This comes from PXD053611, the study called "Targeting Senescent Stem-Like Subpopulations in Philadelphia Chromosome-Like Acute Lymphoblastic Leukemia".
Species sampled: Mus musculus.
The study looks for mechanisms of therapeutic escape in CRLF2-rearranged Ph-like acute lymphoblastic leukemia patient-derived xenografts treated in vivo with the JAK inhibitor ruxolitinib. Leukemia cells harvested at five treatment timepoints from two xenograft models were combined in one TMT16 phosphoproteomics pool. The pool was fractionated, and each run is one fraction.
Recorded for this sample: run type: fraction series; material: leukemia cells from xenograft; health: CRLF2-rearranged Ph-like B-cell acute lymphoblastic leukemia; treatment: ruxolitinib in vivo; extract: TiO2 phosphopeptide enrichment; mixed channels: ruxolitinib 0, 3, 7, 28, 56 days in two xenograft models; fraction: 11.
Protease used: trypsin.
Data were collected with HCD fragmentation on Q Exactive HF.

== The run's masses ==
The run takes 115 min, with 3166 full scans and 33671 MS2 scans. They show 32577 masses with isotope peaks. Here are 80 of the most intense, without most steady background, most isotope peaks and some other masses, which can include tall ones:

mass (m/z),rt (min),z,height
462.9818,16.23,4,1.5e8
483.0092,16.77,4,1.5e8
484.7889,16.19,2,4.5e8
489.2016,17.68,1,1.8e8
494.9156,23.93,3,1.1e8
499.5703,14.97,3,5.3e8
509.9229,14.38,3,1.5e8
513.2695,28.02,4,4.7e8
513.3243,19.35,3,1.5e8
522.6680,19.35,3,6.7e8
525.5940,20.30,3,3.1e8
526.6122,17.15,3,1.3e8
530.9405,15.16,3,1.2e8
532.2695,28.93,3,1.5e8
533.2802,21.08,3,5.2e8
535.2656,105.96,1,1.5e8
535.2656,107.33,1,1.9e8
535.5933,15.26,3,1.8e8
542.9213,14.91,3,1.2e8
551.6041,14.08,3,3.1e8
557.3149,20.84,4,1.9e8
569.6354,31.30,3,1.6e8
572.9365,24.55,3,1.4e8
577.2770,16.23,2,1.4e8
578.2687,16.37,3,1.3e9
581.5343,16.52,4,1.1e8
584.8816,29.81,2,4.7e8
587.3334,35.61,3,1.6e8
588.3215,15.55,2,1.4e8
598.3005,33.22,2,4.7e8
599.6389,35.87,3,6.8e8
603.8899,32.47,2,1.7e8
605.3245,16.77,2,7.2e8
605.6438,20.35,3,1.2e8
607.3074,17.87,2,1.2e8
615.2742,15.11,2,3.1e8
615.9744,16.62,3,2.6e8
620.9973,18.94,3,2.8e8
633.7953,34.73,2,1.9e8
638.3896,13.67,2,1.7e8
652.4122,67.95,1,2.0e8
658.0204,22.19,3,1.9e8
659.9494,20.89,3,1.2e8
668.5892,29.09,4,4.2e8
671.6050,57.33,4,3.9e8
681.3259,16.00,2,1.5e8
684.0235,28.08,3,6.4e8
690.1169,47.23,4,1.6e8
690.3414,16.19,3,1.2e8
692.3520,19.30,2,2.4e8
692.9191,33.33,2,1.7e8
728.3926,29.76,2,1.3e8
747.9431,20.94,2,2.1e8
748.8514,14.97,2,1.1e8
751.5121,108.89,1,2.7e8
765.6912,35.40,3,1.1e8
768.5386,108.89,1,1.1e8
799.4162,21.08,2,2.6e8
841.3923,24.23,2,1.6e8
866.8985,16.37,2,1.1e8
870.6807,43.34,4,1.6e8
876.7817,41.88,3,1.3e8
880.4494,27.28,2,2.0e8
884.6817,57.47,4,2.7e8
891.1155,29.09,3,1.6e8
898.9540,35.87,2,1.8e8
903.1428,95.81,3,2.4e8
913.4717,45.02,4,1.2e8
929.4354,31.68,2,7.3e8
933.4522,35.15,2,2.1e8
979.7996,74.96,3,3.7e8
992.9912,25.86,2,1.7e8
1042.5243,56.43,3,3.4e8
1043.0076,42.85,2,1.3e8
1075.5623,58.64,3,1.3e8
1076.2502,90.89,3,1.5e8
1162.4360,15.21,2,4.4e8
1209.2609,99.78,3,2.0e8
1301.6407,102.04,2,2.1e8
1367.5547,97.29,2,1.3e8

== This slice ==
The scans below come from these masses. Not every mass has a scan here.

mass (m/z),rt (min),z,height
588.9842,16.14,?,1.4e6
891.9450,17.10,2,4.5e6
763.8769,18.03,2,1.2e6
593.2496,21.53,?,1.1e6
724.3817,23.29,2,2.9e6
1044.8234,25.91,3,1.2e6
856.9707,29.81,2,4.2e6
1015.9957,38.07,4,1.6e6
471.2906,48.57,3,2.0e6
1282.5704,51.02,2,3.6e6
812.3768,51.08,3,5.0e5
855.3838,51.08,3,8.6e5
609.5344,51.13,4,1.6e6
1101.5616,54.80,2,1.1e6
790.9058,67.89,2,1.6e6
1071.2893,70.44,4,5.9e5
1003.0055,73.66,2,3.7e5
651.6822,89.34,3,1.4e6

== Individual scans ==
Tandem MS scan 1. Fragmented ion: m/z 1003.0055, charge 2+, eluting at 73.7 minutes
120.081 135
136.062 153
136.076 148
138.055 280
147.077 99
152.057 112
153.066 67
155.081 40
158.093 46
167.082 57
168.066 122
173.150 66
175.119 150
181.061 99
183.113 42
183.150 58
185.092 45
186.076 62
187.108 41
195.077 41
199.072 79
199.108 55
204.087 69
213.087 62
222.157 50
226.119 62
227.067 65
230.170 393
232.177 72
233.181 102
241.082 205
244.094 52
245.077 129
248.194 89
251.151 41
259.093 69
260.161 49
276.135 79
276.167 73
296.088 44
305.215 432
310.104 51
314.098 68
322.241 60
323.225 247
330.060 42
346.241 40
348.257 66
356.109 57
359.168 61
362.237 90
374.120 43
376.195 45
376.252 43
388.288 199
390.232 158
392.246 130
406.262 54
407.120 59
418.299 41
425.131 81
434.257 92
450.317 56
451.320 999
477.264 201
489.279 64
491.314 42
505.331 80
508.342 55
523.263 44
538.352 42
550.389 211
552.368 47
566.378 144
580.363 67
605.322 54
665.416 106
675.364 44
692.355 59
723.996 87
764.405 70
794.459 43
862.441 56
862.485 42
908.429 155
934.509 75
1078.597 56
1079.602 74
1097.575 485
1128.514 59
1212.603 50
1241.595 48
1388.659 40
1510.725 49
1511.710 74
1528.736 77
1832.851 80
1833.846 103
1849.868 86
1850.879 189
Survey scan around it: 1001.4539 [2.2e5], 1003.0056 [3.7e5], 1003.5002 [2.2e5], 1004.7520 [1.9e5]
ID: (+304.21)-GDQSTDYGIFQINSR
Reliability: confident, 99%
Ion assignments:
imm. F	120.081
imm. Y	136.076
y1-NH3	158.093
y1	175.119
whole tag	305.215
y3-NH3	359.168
b1	362.237
y3	376.195
b2	477.264
y4	489.279
b3	605.322
b4	692.355
y6	764.405
b6	908.429
y8	934.509
y9	1097.575
b8	1128.514
y10	1212.603
b9	1241.595
b10	1388.659
y13-H2O	1510.725
y13-NH3	1511.710
y13	1528.736

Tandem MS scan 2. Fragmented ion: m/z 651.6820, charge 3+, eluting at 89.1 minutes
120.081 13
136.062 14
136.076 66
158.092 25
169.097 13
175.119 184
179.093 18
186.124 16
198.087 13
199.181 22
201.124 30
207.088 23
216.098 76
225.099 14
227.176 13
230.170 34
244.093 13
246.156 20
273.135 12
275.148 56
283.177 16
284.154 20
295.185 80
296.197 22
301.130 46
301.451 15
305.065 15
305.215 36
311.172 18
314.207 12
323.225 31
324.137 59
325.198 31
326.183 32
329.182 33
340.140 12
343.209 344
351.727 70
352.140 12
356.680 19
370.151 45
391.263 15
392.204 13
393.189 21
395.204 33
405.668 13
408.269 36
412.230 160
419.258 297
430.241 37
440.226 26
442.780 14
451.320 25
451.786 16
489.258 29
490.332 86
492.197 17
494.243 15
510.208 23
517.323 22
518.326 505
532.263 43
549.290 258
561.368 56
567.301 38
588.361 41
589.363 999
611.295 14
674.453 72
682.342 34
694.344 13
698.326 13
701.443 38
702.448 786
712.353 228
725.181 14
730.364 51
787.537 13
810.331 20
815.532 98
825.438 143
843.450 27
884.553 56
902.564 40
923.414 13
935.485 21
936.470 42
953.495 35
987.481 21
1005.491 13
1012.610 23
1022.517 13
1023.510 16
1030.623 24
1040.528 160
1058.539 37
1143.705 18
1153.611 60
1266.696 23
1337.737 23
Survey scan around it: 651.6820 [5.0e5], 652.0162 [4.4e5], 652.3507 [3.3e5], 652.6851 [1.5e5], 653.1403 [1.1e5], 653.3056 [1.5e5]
ID: no reliable match

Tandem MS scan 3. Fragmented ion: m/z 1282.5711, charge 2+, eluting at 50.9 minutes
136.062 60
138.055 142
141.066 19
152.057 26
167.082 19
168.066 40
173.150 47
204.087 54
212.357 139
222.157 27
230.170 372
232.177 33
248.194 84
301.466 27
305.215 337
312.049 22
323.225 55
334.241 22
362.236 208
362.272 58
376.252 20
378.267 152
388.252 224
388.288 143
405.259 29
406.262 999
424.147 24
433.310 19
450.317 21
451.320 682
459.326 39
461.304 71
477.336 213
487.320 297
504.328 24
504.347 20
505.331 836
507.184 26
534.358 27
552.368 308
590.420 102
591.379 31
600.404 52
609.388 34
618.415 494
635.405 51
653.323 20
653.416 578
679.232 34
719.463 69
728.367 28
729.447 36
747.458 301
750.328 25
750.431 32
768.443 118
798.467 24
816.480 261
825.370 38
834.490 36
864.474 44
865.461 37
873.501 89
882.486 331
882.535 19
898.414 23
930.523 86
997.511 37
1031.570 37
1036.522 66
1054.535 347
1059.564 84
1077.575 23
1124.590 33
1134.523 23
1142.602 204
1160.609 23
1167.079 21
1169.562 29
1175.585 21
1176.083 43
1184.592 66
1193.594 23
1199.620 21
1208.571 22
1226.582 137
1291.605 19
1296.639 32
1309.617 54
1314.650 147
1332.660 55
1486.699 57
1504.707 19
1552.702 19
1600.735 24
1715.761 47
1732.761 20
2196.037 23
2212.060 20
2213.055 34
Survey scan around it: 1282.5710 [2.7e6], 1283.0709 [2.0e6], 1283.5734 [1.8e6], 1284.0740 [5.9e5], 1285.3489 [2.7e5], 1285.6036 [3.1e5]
ID: (+304.21)-TVLES(+79.97)GGET(+79.97)GDGDNDTTK(+304.21)
Reliability: confident, 99%
Ion assignments:
whole tag	305.215
a1	378.267
b1	406.262
y1-H2O	433.310
y1	451.320
a2	477.336
b2-H2O	487.320
b2	505.331
y2-H2O	534.358
y2	552.368
a3	590.420
b3-H2O	600.404
b3	618.415
y3-H2O	635.405
y3	653.416
a4	719.463
b4-H2O	729.447
b4	747.458
y4-H2O	750.431
y4	768.443
b5-H3PO4	816.480
y5-H2O	864.474
y5-NH3	865.461
b6-H3PO4	873.501
y5	882.486
b7-H3PO4	930.523
y6	997.511
y7-H2O	1036.522
y7	1054.535
b8-H3PO4	1059.564
y8	1169.562
y9-H2O	1208.571
y9	1226.582
y10-H3PO4	1309.617
y13-H3PO4	1552.702

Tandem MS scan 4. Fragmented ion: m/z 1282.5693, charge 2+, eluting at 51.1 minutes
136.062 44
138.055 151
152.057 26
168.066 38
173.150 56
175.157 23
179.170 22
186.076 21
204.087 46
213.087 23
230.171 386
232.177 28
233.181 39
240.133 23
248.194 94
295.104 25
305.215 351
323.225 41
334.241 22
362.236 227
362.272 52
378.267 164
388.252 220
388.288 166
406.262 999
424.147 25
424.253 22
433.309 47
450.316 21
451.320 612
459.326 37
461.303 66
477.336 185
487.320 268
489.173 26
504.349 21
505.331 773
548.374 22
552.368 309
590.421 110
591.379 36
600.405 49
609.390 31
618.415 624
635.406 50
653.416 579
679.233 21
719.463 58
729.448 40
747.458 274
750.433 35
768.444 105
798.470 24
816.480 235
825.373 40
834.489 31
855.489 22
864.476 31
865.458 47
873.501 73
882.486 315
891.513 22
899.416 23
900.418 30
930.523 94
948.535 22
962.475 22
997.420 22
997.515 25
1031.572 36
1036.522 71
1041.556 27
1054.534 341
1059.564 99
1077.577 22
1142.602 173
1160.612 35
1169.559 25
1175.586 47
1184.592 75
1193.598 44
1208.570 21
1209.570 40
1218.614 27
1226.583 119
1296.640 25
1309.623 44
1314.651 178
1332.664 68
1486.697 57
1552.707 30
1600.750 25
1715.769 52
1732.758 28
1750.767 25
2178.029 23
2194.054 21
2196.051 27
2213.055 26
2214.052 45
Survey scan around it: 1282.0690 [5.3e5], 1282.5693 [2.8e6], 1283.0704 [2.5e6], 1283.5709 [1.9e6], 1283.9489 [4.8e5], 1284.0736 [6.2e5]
Same precursor as scan 3 and at about the same time. The peaks in common include that scan's y2, y3, y4, y5, y6, y7, y8 and y9.
ID: (+304.21)-TVLES(+79.97)GGET(+79.97)GDGDNDTTK(+304.21)
Reliability: confident, 99%
Ion assignments:
whole tag	305.215
a1	378.267
b1	406.262
y1-H2O	433.309
y1	451.320
a2	477.336
b2-H2O	487.320
b2	505.331
y2	552.368
a3	590.421
b3-H2O	600.405
b3	618.415
y3-H2O	635.406
y3	653.416
a4	719.463
b4-H2O	729.448
b4	747.458
y4-H2O	750.433
y4	768.444
b5-H3PO4	816.480
y5-H2O	864.476
y5-NH3	865.458
b6-H3PO4	873.501
y5	882.486
b7-H3PO4	930.523
y6	997.515
y7-H2O	1036.522
y7	1054.534
b8-H3PO4	1059.564
y8	1169.559
y9-H2O	1208.570
y9	1226.583
y10-H3PO4	1309.623
y13-H3PO4	1552.707

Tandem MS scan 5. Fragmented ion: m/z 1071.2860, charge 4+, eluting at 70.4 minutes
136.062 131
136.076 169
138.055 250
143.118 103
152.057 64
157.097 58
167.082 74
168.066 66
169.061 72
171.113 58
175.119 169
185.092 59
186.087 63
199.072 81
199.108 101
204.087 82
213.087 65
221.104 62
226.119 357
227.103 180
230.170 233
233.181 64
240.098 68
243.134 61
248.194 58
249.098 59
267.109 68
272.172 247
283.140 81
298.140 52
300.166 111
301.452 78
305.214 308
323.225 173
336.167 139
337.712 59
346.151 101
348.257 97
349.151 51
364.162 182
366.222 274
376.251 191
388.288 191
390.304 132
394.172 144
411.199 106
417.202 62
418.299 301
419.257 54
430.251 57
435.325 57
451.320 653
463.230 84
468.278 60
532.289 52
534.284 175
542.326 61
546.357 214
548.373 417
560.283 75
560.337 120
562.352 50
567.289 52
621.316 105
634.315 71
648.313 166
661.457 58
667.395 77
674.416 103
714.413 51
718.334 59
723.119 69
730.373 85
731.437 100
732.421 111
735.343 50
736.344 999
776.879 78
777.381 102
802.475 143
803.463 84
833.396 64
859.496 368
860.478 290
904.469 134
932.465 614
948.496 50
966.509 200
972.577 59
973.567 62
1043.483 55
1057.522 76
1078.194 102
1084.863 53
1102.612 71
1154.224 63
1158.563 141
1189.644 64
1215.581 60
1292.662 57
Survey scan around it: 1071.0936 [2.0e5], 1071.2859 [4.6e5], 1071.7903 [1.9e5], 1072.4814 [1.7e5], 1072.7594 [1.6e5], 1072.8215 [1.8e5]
ID: (+304.21)-NDSDPVPEHVPAELPEEK(+304.21)TES(+79.97)PTQPSDTDK(+304.21) with an M+1 precursor
Reliability: leaning, 75%
Alternative assignments: (+304.21)-NDSDPVPEHVPAELPEEK(+304.21)T(+79.97)ESPTQPSDTDK(+304.21) with an M+1 precursor, doubtful, 10%
Ion assignments under the best match:
internal PAE	298.140
whole tag	305.214
internal PEH-H2O	346.151
internal PEH	364.162
b1	419.257
y1	451.320
internal VPEH	463.230
b2	534.284
internal PVPEH	560.283
b3	621.316
b9 2+	648.313
y3	667.395
b4-H2O	718.334
b4	736.344
b5	833.396
a6	904.469
b6	932.465
y6-H2O	948.496
y6	966.509
y23 3+	1084.863
b8	1158.563
y9	1292.662

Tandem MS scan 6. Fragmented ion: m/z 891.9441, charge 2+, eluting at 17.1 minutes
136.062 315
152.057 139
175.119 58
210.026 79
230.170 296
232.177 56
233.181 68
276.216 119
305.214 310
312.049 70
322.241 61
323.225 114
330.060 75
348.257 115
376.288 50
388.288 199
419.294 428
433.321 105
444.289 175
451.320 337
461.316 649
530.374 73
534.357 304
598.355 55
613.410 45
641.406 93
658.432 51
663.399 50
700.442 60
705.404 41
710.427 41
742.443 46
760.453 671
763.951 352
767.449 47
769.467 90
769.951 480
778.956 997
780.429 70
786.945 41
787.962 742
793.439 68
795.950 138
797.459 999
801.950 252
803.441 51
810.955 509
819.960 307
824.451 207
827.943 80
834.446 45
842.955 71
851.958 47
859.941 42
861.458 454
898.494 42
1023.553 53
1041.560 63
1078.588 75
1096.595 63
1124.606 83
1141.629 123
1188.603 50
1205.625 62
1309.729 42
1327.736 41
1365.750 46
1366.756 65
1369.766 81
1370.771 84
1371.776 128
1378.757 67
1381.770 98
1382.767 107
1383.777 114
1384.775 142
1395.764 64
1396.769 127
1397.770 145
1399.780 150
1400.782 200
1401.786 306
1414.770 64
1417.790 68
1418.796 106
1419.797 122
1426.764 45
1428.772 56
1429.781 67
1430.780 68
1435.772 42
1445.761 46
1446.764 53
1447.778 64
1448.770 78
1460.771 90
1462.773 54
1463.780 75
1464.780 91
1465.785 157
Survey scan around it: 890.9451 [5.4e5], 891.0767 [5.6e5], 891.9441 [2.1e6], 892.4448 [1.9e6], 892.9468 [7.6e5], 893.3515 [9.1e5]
ID: (+304.21)-RPM(+15.99)SS(+79.97)PEM(+15.99)K(+304.21)
Reliability: tentative, 50%
Alternative assignments: (+304.21)-RPM(+15.99)S(+79.97)SPEM(+15.99)K(+304.21), doubtful, 15%
Ion assignments under the best match:
whole tag	305.214
a1	433.321
y1	451.320
b1	461.316
a2	530.374
y2-CH4SO	534.357
y2	598.355
b3-CH4SO	641.406
y3-CH4SO	663.399
b3	705.404
y4-CH4SO	760.453
y4	824.451
parent-H3PO4 2+	842.955
parent-CH4SO 2+	859.941
b5-H3PO4	861.458

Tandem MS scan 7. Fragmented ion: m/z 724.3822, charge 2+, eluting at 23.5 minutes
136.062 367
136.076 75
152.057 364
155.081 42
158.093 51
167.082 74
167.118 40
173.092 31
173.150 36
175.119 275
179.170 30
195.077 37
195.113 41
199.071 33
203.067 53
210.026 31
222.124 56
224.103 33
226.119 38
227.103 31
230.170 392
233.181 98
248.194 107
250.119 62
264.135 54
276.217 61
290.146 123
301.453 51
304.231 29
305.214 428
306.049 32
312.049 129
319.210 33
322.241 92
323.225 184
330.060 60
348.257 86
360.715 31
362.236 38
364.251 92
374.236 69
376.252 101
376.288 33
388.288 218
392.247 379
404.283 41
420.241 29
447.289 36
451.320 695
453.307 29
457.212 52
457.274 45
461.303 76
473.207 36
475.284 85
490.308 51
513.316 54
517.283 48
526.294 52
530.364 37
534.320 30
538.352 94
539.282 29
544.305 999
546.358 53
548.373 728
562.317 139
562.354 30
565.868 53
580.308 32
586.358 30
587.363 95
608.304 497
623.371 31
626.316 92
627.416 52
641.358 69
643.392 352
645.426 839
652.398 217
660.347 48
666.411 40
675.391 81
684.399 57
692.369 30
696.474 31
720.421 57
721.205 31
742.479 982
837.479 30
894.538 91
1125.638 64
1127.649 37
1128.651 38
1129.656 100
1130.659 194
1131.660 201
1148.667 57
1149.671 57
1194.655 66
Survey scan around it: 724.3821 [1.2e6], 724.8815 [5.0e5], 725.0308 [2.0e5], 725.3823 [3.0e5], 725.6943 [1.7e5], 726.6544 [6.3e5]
ID: (+304.21)-SM(+15.99)S(+79.97)PPPK(+304.21)
Reliability: confident, 99%
Ion assignments:
whole tag	305.214
a1	364.251
b1	392.247
y1	451.320
b2-CH4SO	475.284
y2-H2O	530.364
b2	539.282
y2	548.373
b3-H3PO4	608.304
y3-H2O	627.416
y3	645.426
parent-H3PO4 2+	675.391
y4	742.479

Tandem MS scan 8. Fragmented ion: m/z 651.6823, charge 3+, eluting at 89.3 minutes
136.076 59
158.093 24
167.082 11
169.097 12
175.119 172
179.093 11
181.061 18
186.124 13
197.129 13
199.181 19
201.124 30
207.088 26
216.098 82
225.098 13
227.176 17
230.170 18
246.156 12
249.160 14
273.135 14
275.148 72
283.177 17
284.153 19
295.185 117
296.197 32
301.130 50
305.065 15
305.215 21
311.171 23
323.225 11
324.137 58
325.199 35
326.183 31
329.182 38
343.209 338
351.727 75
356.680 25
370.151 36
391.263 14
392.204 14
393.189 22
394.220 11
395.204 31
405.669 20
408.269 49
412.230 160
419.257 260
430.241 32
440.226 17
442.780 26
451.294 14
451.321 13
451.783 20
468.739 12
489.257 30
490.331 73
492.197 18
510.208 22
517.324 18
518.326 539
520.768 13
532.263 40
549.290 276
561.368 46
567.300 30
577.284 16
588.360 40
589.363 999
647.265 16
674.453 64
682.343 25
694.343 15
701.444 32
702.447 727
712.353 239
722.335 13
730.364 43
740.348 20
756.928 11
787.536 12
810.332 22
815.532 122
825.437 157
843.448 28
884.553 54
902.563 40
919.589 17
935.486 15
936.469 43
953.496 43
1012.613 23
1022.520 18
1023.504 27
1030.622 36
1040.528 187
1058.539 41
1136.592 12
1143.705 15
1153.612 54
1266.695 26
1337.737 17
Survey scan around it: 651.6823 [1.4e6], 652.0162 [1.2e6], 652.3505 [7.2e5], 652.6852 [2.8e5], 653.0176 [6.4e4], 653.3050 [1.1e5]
ID: unidentified

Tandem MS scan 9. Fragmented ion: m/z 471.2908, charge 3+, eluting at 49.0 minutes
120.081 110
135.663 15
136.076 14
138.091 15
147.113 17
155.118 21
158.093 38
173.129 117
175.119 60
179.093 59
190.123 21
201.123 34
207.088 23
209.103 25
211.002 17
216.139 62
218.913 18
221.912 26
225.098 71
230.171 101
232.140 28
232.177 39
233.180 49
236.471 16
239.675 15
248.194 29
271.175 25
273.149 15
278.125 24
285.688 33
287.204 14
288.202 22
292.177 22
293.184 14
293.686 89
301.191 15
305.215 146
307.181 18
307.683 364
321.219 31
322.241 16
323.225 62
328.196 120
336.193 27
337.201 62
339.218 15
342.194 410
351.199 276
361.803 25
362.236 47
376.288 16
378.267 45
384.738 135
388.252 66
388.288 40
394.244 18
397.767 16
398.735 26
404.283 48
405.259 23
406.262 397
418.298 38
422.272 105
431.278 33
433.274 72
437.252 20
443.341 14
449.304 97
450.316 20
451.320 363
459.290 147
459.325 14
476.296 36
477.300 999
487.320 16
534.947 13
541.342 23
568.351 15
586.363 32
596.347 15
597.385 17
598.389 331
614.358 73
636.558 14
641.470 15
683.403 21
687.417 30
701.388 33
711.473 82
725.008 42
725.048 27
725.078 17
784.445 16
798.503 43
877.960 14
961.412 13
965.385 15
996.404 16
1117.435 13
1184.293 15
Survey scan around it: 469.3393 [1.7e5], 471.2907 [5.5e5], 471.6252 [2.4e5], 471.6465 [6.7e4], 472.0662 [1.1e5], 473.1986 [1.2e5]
ID: (+304.21)-TAHSLFK(+304.21)
Reliability: confident, 99%
Ion assignments:
imm. F	120.081
internal SL-CO	173.129
internal SL	201.123
internal HS-H2O	207.088
internal AH	209.103
internal HS	225.098
whole tag	305.215
b3 2+	307.683
b4-H2O 2+	342.194
b4 2+	351.199
a1	378.267
b5-H2O 2+	398.735
b1	406.262
a2	449.304
y1	451.320
b2-H2O	459.290
b2	477.300
a3	586.363
b3-H2O	596.347
y2	598.389
b3	614.358
b4	701.388
y3	711.473
y4	798.503

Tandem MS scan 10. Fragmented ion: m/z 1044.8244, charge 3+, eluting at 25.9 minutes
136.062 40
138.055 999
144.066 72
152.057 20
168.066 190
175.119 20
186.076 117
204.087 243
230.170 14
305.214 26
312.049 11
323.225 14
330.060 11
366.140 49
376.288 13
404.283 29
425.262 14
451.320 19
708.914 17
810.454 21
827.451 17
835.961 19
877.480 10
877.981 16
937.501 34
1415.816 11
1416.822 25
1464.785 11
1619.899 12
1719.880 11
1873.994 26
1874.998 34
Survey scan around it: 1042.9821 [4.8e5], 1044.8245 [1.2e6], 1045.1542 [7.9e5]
ID: (+304.21)-VVN(+1460.53)STTGPGEHLR with an M+1 precursor
Reliability: fairly confident, 90%
Ion assignments:
ox HexNAc fragment	138.055
ox HexNAc fragment	144.066
ox HexNAc-2H2O	168.066
y1	175.119
ox HexNAc-H2O	186.076
ox HexNAc	204.087
whole tag	305.214
ox HexHexNAc	366.140
a1	376.288
b1	404.283
y3	425.262
Y0 2+	835.961
Y1 2+	937.501
Y1	1873.994
Y1 iso1	1874.998

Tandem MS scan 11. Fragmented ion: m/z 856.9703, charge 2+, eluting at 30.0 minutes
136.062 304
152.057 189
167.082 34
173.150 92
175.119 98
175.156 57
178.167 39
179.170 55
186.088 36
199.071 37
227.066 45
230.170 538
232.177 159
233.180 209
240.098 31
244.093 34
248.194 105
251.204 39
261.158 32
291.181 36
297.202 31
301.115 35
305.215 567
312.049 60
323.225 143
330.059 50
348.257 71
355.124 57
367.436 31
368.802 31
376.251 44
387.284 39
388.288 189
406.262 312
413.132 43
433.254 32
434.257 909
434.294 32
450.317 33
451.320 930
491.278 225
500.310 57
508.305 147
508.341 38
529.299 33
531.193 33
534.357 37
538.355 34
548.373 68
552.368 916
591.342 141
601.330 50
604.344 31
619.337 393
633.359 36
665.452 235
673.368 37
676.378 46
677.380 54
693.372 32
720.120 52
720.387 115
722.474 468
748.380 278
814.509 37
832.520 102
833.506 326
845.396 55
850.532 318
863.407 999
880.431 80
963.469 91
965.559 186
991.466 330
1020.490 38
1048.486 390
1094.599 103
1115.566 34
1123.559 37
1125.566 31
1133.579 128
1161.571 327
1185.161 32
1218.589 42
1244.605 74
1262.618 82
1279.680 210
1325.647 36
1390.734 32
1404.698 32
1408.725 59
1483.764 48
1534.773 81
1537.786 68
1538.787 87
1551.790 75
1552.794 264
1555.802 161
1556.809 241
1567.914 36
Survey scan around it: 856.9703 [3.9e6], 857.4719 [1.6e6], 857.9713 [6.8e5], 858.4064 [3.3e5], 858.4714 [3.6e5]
ID: (+304.21)-EGQEDQGLTK(+304.21)
Reliability: confident, 99%
Ion assignments:
internal GQ	186.088
internal DQ	244.093
internal DQG	301.115
whole tag	305.215
a1	406.262
b1	434.257
y1-NH3	434.294
y1	451.320
b2	491.278
y2-H2O	534.357
y2	552.368
a3	591.342
b3-H2O	601.330
b3	619.337
y3	665.452
a4	720.387
y4	722.474
b4	748.380
y5-H2O	832.520
y5-NH3	833.506
b5-H2O	845.396
y5	850.532
b5	863.407
a6	963.469
y6	965.559
b6	991.466
a7	1020.490
b7	1048.486
y7	1094.599
a8	1133.579
b8	1161.571
b9-H2O	1244.605
b9	1262.618
y9	1279.680

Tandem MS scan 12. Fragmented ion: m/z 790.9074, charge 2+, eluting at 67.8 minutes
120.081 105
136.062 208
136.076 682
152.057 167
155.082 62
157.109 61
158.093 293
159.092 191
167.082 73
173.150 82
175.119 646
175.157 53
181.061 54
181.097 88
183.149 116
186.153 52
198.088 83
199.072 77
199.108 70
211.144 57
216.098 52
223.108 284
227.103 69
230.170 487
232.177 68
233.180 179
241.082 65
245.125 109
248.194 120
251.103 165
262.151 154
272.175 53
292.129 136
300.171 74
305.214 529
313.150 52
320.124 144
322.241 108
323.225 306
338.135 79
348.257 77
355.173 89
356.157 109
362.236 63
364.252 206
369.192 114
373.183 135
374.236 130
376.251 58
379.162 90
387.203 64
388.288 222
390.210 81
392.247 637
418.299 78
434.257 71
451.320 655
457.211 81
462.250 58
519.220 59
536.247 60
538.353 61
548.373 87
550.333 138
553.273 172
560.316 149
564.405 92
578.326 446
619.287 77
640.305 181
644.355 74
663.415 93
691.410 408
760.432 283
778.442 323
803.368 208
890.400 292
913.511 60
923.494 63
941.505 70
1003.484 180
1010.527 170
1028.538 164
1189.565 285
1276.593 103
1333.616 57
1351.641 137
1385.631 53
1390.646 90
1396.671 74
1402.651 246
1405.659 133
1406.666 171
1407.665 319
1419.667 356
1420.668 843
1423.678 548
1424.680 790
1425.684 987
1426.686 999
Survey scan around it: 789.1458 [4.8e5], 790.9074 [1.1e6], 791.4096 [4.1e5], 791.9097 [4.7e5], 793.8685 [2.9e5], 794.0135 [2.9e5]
ID: (+304.21)-SWLSYSYQSR
Reliability: confident, 99%
Ion assignments:
imm. Y	136.076
y1-H2O	157.109
y1-NH3	158.093
imm. W	159.092
y1	175.119
y2-NH3	245.125
y2	262.151
whole tag	305.214
internal SYS-H2O	320.124
internal SYS	338.135
a1	364.252
internal WLS-H2O	369.192
y3-NH3	373.183
internal SYQ	379.162
internal WLS	387.203
y3	390.210
b1	392.247
y4-NH3	536.247
a2	550.333
y4	553.273
b2-H2O	560.316
b2	578.326
y5	640.305
a3	663.415
b3	691.410
b4-H2O	760.432
b4	778.442
y6	803.368
y7	890.400
a5	913.511
b5-H2O	923.494
b5	941.505
y8	1003.484
b6-H2O	1010.527
b6	1028.538
y9	1189.565

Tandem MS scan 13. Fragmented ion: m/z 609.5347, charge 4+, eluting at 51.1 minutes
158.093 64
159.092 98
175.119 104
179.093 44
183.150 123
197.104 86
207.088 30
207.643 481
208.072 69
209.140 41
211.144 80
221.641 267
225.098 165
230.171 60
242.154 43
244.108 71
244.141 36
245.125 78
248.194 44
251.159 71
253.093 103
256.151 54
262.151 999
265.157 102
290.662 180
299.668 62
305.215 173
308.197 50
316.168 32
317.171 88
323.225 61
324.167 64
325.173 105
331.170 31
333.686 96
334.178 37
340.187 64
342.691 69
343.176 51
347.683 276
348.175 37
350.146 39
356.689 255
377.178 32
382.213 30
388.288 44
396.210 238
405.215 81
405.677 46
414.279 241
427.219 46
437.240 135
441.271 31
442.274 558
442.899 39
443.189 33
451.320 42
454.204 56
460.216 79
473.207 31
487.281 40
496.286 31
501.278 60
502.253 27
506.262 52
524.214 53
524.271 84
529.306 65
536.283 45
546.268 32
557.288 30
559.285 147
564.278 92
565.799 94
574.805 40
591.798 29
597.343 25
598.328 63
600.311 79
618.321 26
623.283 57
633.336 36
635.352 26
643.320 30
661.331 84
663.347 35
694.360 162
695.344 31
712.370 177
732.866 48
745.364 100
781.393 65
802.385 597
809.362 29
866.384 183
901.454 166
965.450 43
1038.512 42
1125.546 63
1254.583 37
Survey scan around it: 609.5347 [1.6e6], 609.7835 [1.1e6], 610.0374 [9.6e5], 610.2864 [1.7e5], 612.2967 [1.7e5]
ID: (+304.21)-HSS(+79.97)NPPLESHVGWVM(+15.99)DSR
Reliability: fairly confident, 95%
Ion assignments:
y1-NH3	158.093
imm. W	159.092
y1	175.119
b1 2+	221.641
y2-H2O	244.141
y2-NH3	245.125
b2-H2O 2+	256.151
y2	262.151
b2 2+	265.157
b3-H3PO4 2+	299.668
whole tag	305.215
internal PPL	308.197
internal SHV	324.167
internal PLE	340.187
internal VGW	343.176
b4-H3PO4 2+	356.689
y3	377.178
b5-H3PO4 2+	405.215
b4 2+	405.677
a1	414.279
internal PLES	427.219
internal PPLE	437.240
b1	442.274
b5 2+	454.204
y4-CH4SO	460.216
y4	524.214
internal PPLES	524.271
b2	529.306
y5-CH4SO	559.285
internal PLESH	564.278
b8-H3PO4 2+	574.805
b3-H3PO4	598.328
b9-H3PO4 2+	618.321
y5	623.283
internal PPLESH	661.331
internal PLESHV	663.347
b4-H3PO4	712.370
y6-CH4SO	745.364
y7-CH4SO	802.385
y6	809.362
y7	866.384
y8-CH4SO	901.454
y8	965.450
y9-CH4SO	1038.512
y10-CH4SO	1125.546
y11-CH4SO	1254.583

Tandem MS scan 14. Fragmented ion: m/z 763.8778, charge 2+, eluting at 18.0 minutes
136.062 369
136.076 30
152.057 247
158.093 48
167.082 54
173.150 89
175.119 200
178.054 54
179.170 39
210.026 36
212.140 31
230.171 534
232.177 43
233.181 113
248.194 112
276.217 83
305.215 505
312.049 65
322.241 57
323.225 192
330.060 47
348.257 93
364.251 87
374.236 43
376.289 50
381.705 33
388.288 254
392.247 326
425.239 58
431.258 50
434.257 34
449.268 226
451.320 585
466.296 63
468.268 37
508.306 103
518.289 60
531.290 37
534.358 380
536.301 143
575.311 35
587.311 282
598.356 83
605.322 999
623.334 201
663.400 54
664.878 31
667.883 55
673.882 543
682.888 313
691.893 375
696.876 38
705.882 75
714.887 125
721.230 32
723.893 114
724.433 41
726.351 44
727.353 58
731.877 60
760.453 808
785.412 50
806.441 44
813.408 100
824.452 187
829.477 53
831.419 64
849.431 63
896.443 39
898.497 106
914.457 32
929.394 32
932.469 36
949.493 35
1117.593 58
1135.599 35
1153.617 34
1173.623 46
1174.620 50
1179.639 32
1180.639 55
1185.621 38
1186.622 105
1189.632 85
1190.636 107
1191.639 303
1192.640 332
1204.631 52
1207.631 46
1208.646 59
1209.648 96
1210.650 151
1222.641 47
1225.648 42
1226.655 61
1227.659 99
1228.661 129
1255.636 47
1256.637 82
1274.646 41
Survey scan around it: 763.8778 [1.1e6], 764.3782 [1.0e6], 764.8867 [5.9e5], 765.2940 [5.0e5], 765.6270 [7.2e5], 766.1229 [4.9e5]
ID: (+304.21)-SGSS(+79.97)PEM(+15.99)K(+304.21)
Reliability: confident, 99%
Ion assignments:
whole tag	305.215
a1	364.251
b1	392.247
b2-H2O	431.258
b2	449.268
y1	451.320
a3	508.306
b3-H2O	518.289
y2-CH4SO	534.358
b3	536.301
y2	598.356
b4-H3PO4	605.322
y3-CH4SO	663.400
parent-H3PO4 2+	714.887
parent-CH4SO 2+	731.877
y4-CH4SO	760.453
y4-H2O	806.441
y4	824.452
b6-H3PO4	831.419
b6	929.394

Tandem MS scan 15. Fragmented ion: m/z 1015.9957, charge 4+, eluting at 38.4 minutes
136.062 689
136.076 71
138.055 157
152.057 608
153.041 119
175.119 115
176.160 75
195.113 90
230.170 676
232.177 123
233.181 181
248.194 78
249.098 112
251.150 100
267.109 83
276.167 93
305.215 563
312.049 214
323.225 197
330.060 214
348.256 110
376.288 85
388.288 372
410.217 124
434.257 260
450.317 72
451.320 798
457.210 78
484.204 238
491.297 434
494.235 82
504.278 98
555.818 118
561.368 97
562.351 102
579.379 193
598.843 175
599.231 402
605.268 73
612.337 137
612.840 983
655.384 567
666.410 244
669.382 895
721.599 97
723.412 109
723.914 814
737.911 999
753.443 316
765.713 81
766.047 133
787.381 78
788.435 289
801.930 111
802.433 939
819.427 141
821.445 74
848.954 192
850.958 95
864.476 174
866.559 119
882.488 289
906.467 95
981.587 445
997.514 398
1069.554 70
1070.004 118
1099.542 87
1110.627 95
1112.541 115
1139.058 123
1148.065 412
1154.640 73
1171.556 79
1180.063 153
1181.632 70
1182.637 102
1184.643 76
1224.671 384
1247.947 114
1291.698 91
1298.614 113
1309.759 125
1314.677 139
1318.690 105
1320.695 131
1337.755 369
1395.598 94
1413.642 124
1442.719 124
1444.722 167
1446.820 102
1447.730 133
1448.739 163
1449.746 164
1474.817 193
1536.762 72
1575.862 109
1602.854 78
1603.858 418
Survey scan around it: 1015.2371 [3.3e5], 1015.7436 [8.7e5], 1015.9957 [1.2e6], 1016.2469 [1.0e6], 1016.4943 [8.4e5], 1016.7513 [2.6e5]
ID: (+304.21)-EK(+304.21)DENLHEPPSSDDM(+15.99)K(+304.21)S(+79.97)DDESSQK(+304.21) with an M+1 precursor
Reliability: doubtful, 35%
Alternative assignments: (+304.21)-EK(+304.21)DENLHEPPS(+79.97)SDDM(+15.99)K(+304.21)SDDESSQK(+304.21) with an M+1 precursor, doubtful, 30%; (+304.21)-EK(+304.21)DENLHEPPSS(+79.97)DDM(+15.99)K(+304.21)SDDESSQK(+304.21) with an M+1 precursor, doubtful, 30%
Ion assignments under the best match:
internal PP	195.113
internal HE-H2O	249.098
internal LH	251.150
internal HE	267.109
whole tag	305.215
b1	434.257
y1	451.320
internal PPSSD	484.204
b3 2+	491.297
internal ENLH	494.235
b4 2+	555.818
y2-H2O	561.368
y2-NH3	562.351
y2	579.379
internal PPSSDD	599.231
b5 2+	612.840
y3	666.410
b6 2+	669.382
b7 2+	737.911
y4	753.443
b8 2+	802.433
b9 2+	850.958
y5-H2O	864.476
b2	866.559
y5	882.488
b3	981.587
y6	997.514
b4	1110.627
y7	1112.541
y16-H3PO4 2+	1180.063
b5	1224.671
a6	1309.759
b6	1337.755
a7	1446.820
b7	1474.817
a8	1575.862
b8	1603.858

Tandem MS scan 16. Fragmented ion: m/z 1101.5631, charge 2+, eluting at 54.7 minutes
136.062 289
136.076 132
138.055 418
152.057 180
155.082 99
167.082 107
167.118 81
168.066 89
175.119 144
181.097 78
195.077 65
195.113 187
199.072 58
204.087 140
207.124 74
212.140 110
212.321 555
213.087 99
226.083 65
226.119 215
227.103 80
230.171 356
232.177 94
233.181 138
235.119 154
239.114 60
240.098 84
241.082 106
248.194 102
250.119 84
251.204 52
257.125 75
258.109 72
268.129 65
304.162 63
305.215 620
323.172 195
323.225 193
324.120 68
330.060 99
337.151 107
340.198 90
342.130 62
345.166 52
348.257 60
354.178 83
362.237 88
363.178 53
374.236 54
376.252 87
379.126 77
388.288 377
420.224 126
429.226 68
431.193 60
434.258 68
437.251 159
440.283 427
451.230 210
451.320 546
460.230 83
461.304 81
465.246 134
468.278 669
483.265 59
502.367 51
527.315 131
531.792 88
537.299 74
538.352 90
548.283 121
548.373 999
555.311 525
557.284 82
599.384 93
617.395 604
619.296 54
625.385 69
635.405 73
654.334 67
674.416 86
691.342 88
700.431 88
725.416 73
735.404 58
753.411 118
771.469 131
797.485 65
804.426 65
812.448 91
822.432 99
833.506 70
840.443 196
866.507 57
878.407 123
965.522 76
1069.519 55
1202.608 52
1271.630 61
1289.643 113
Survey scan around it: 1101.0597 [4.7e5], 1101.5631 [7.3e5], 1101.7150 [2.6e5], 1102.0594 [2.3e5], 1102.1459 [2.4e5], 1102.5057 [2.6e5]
ID: (+304.21)-YSPTSPTYS(+79.97)PTSPK(+304.21) with an M+1 precursor
Reliability: leaning, 70%
Alternative assignments: (+304.21)-YSPTSPT(+79.97)YSPTSPK(+304.21) with an M+1 precursor, doubtful, 10%
Ion assignments under the best match:
imm. Y	136.076
whole tag	305.215
a1	440.283
y1	451.320
b1	468.278
a2	527.315
b2-H2O	537.299
y2	548.373
b2	555.311
y3-H2O	617.395
y3	635.405
a4	725.416
b4-H2O	735.404
b4	753.411
a5	812.448
b5-H2O	822.432
y5	833.506
b5	840.443

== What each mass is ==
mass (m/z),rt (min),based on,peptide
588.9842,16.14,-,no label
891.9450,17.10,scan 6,(+304.21)-RPM(+15.99)SS(+79.97)PEM(+15.99)K(+304.21) (only a guess)
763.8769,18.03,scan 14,(+304.21)-SGSS(+79.97)PEM(+15.99)K(+304.21)
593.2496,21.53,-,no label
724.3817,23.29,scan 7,(+304.21)-SM(+15.99)S(+79.97)PPPK(+304.21)
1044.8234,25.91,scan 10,(+304.21)-VVN(+1460.53)STTGPGEHLR with an M+1 precursor
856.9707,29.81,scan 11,(+304.21)-EGQEDQGLTK(+304.21)
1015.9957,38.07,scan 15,(+304.21)-EK(+304.21)DENLHEPPSSDDM(+15.99)K(+304.21)S(+79.97)DDESSQK(+304.21) with an M+1 precursor (site uncertain)
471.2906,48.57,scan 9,(+304.21)-TAHSLFK(+304.21)
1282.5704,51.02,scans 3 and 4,(+304.21)-TVLES(+79.97)GGET(+79.97)GDGDNDTTK(+304.21)
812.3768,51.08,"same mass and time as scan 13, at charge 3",(+304.21)-HSS(+79.97)NPPLESHVGWVM(+15.99)DSR
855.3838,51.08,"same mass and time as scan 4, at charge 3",(+304.21)-TVLES(+79.97)GGET(+79.97)GDGDNDTTK(+304.21)
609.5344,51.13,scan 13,(+304.21)-HSS(+79.97)NPPLESHVGWVM(+15.99)DSR
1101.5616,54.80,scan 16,(+304.21)-YSPTSPTYS(+79.97)PTSPK(+304.21) with an M+1 precursor (uncertain)
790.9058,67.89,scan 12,(+304.21)-SWLSYSYQSR
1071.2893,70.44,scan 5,(+304.21)-NDSDPVPEHVPAELPEEK(+304.21)TES(+79.97)PTQPSDTDK(+304.21) with an M+1 precursor (site uncertain)
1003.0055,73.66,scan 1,(+304.21)-GDQSTDYGIFQINSR
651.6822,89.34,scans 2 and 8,no label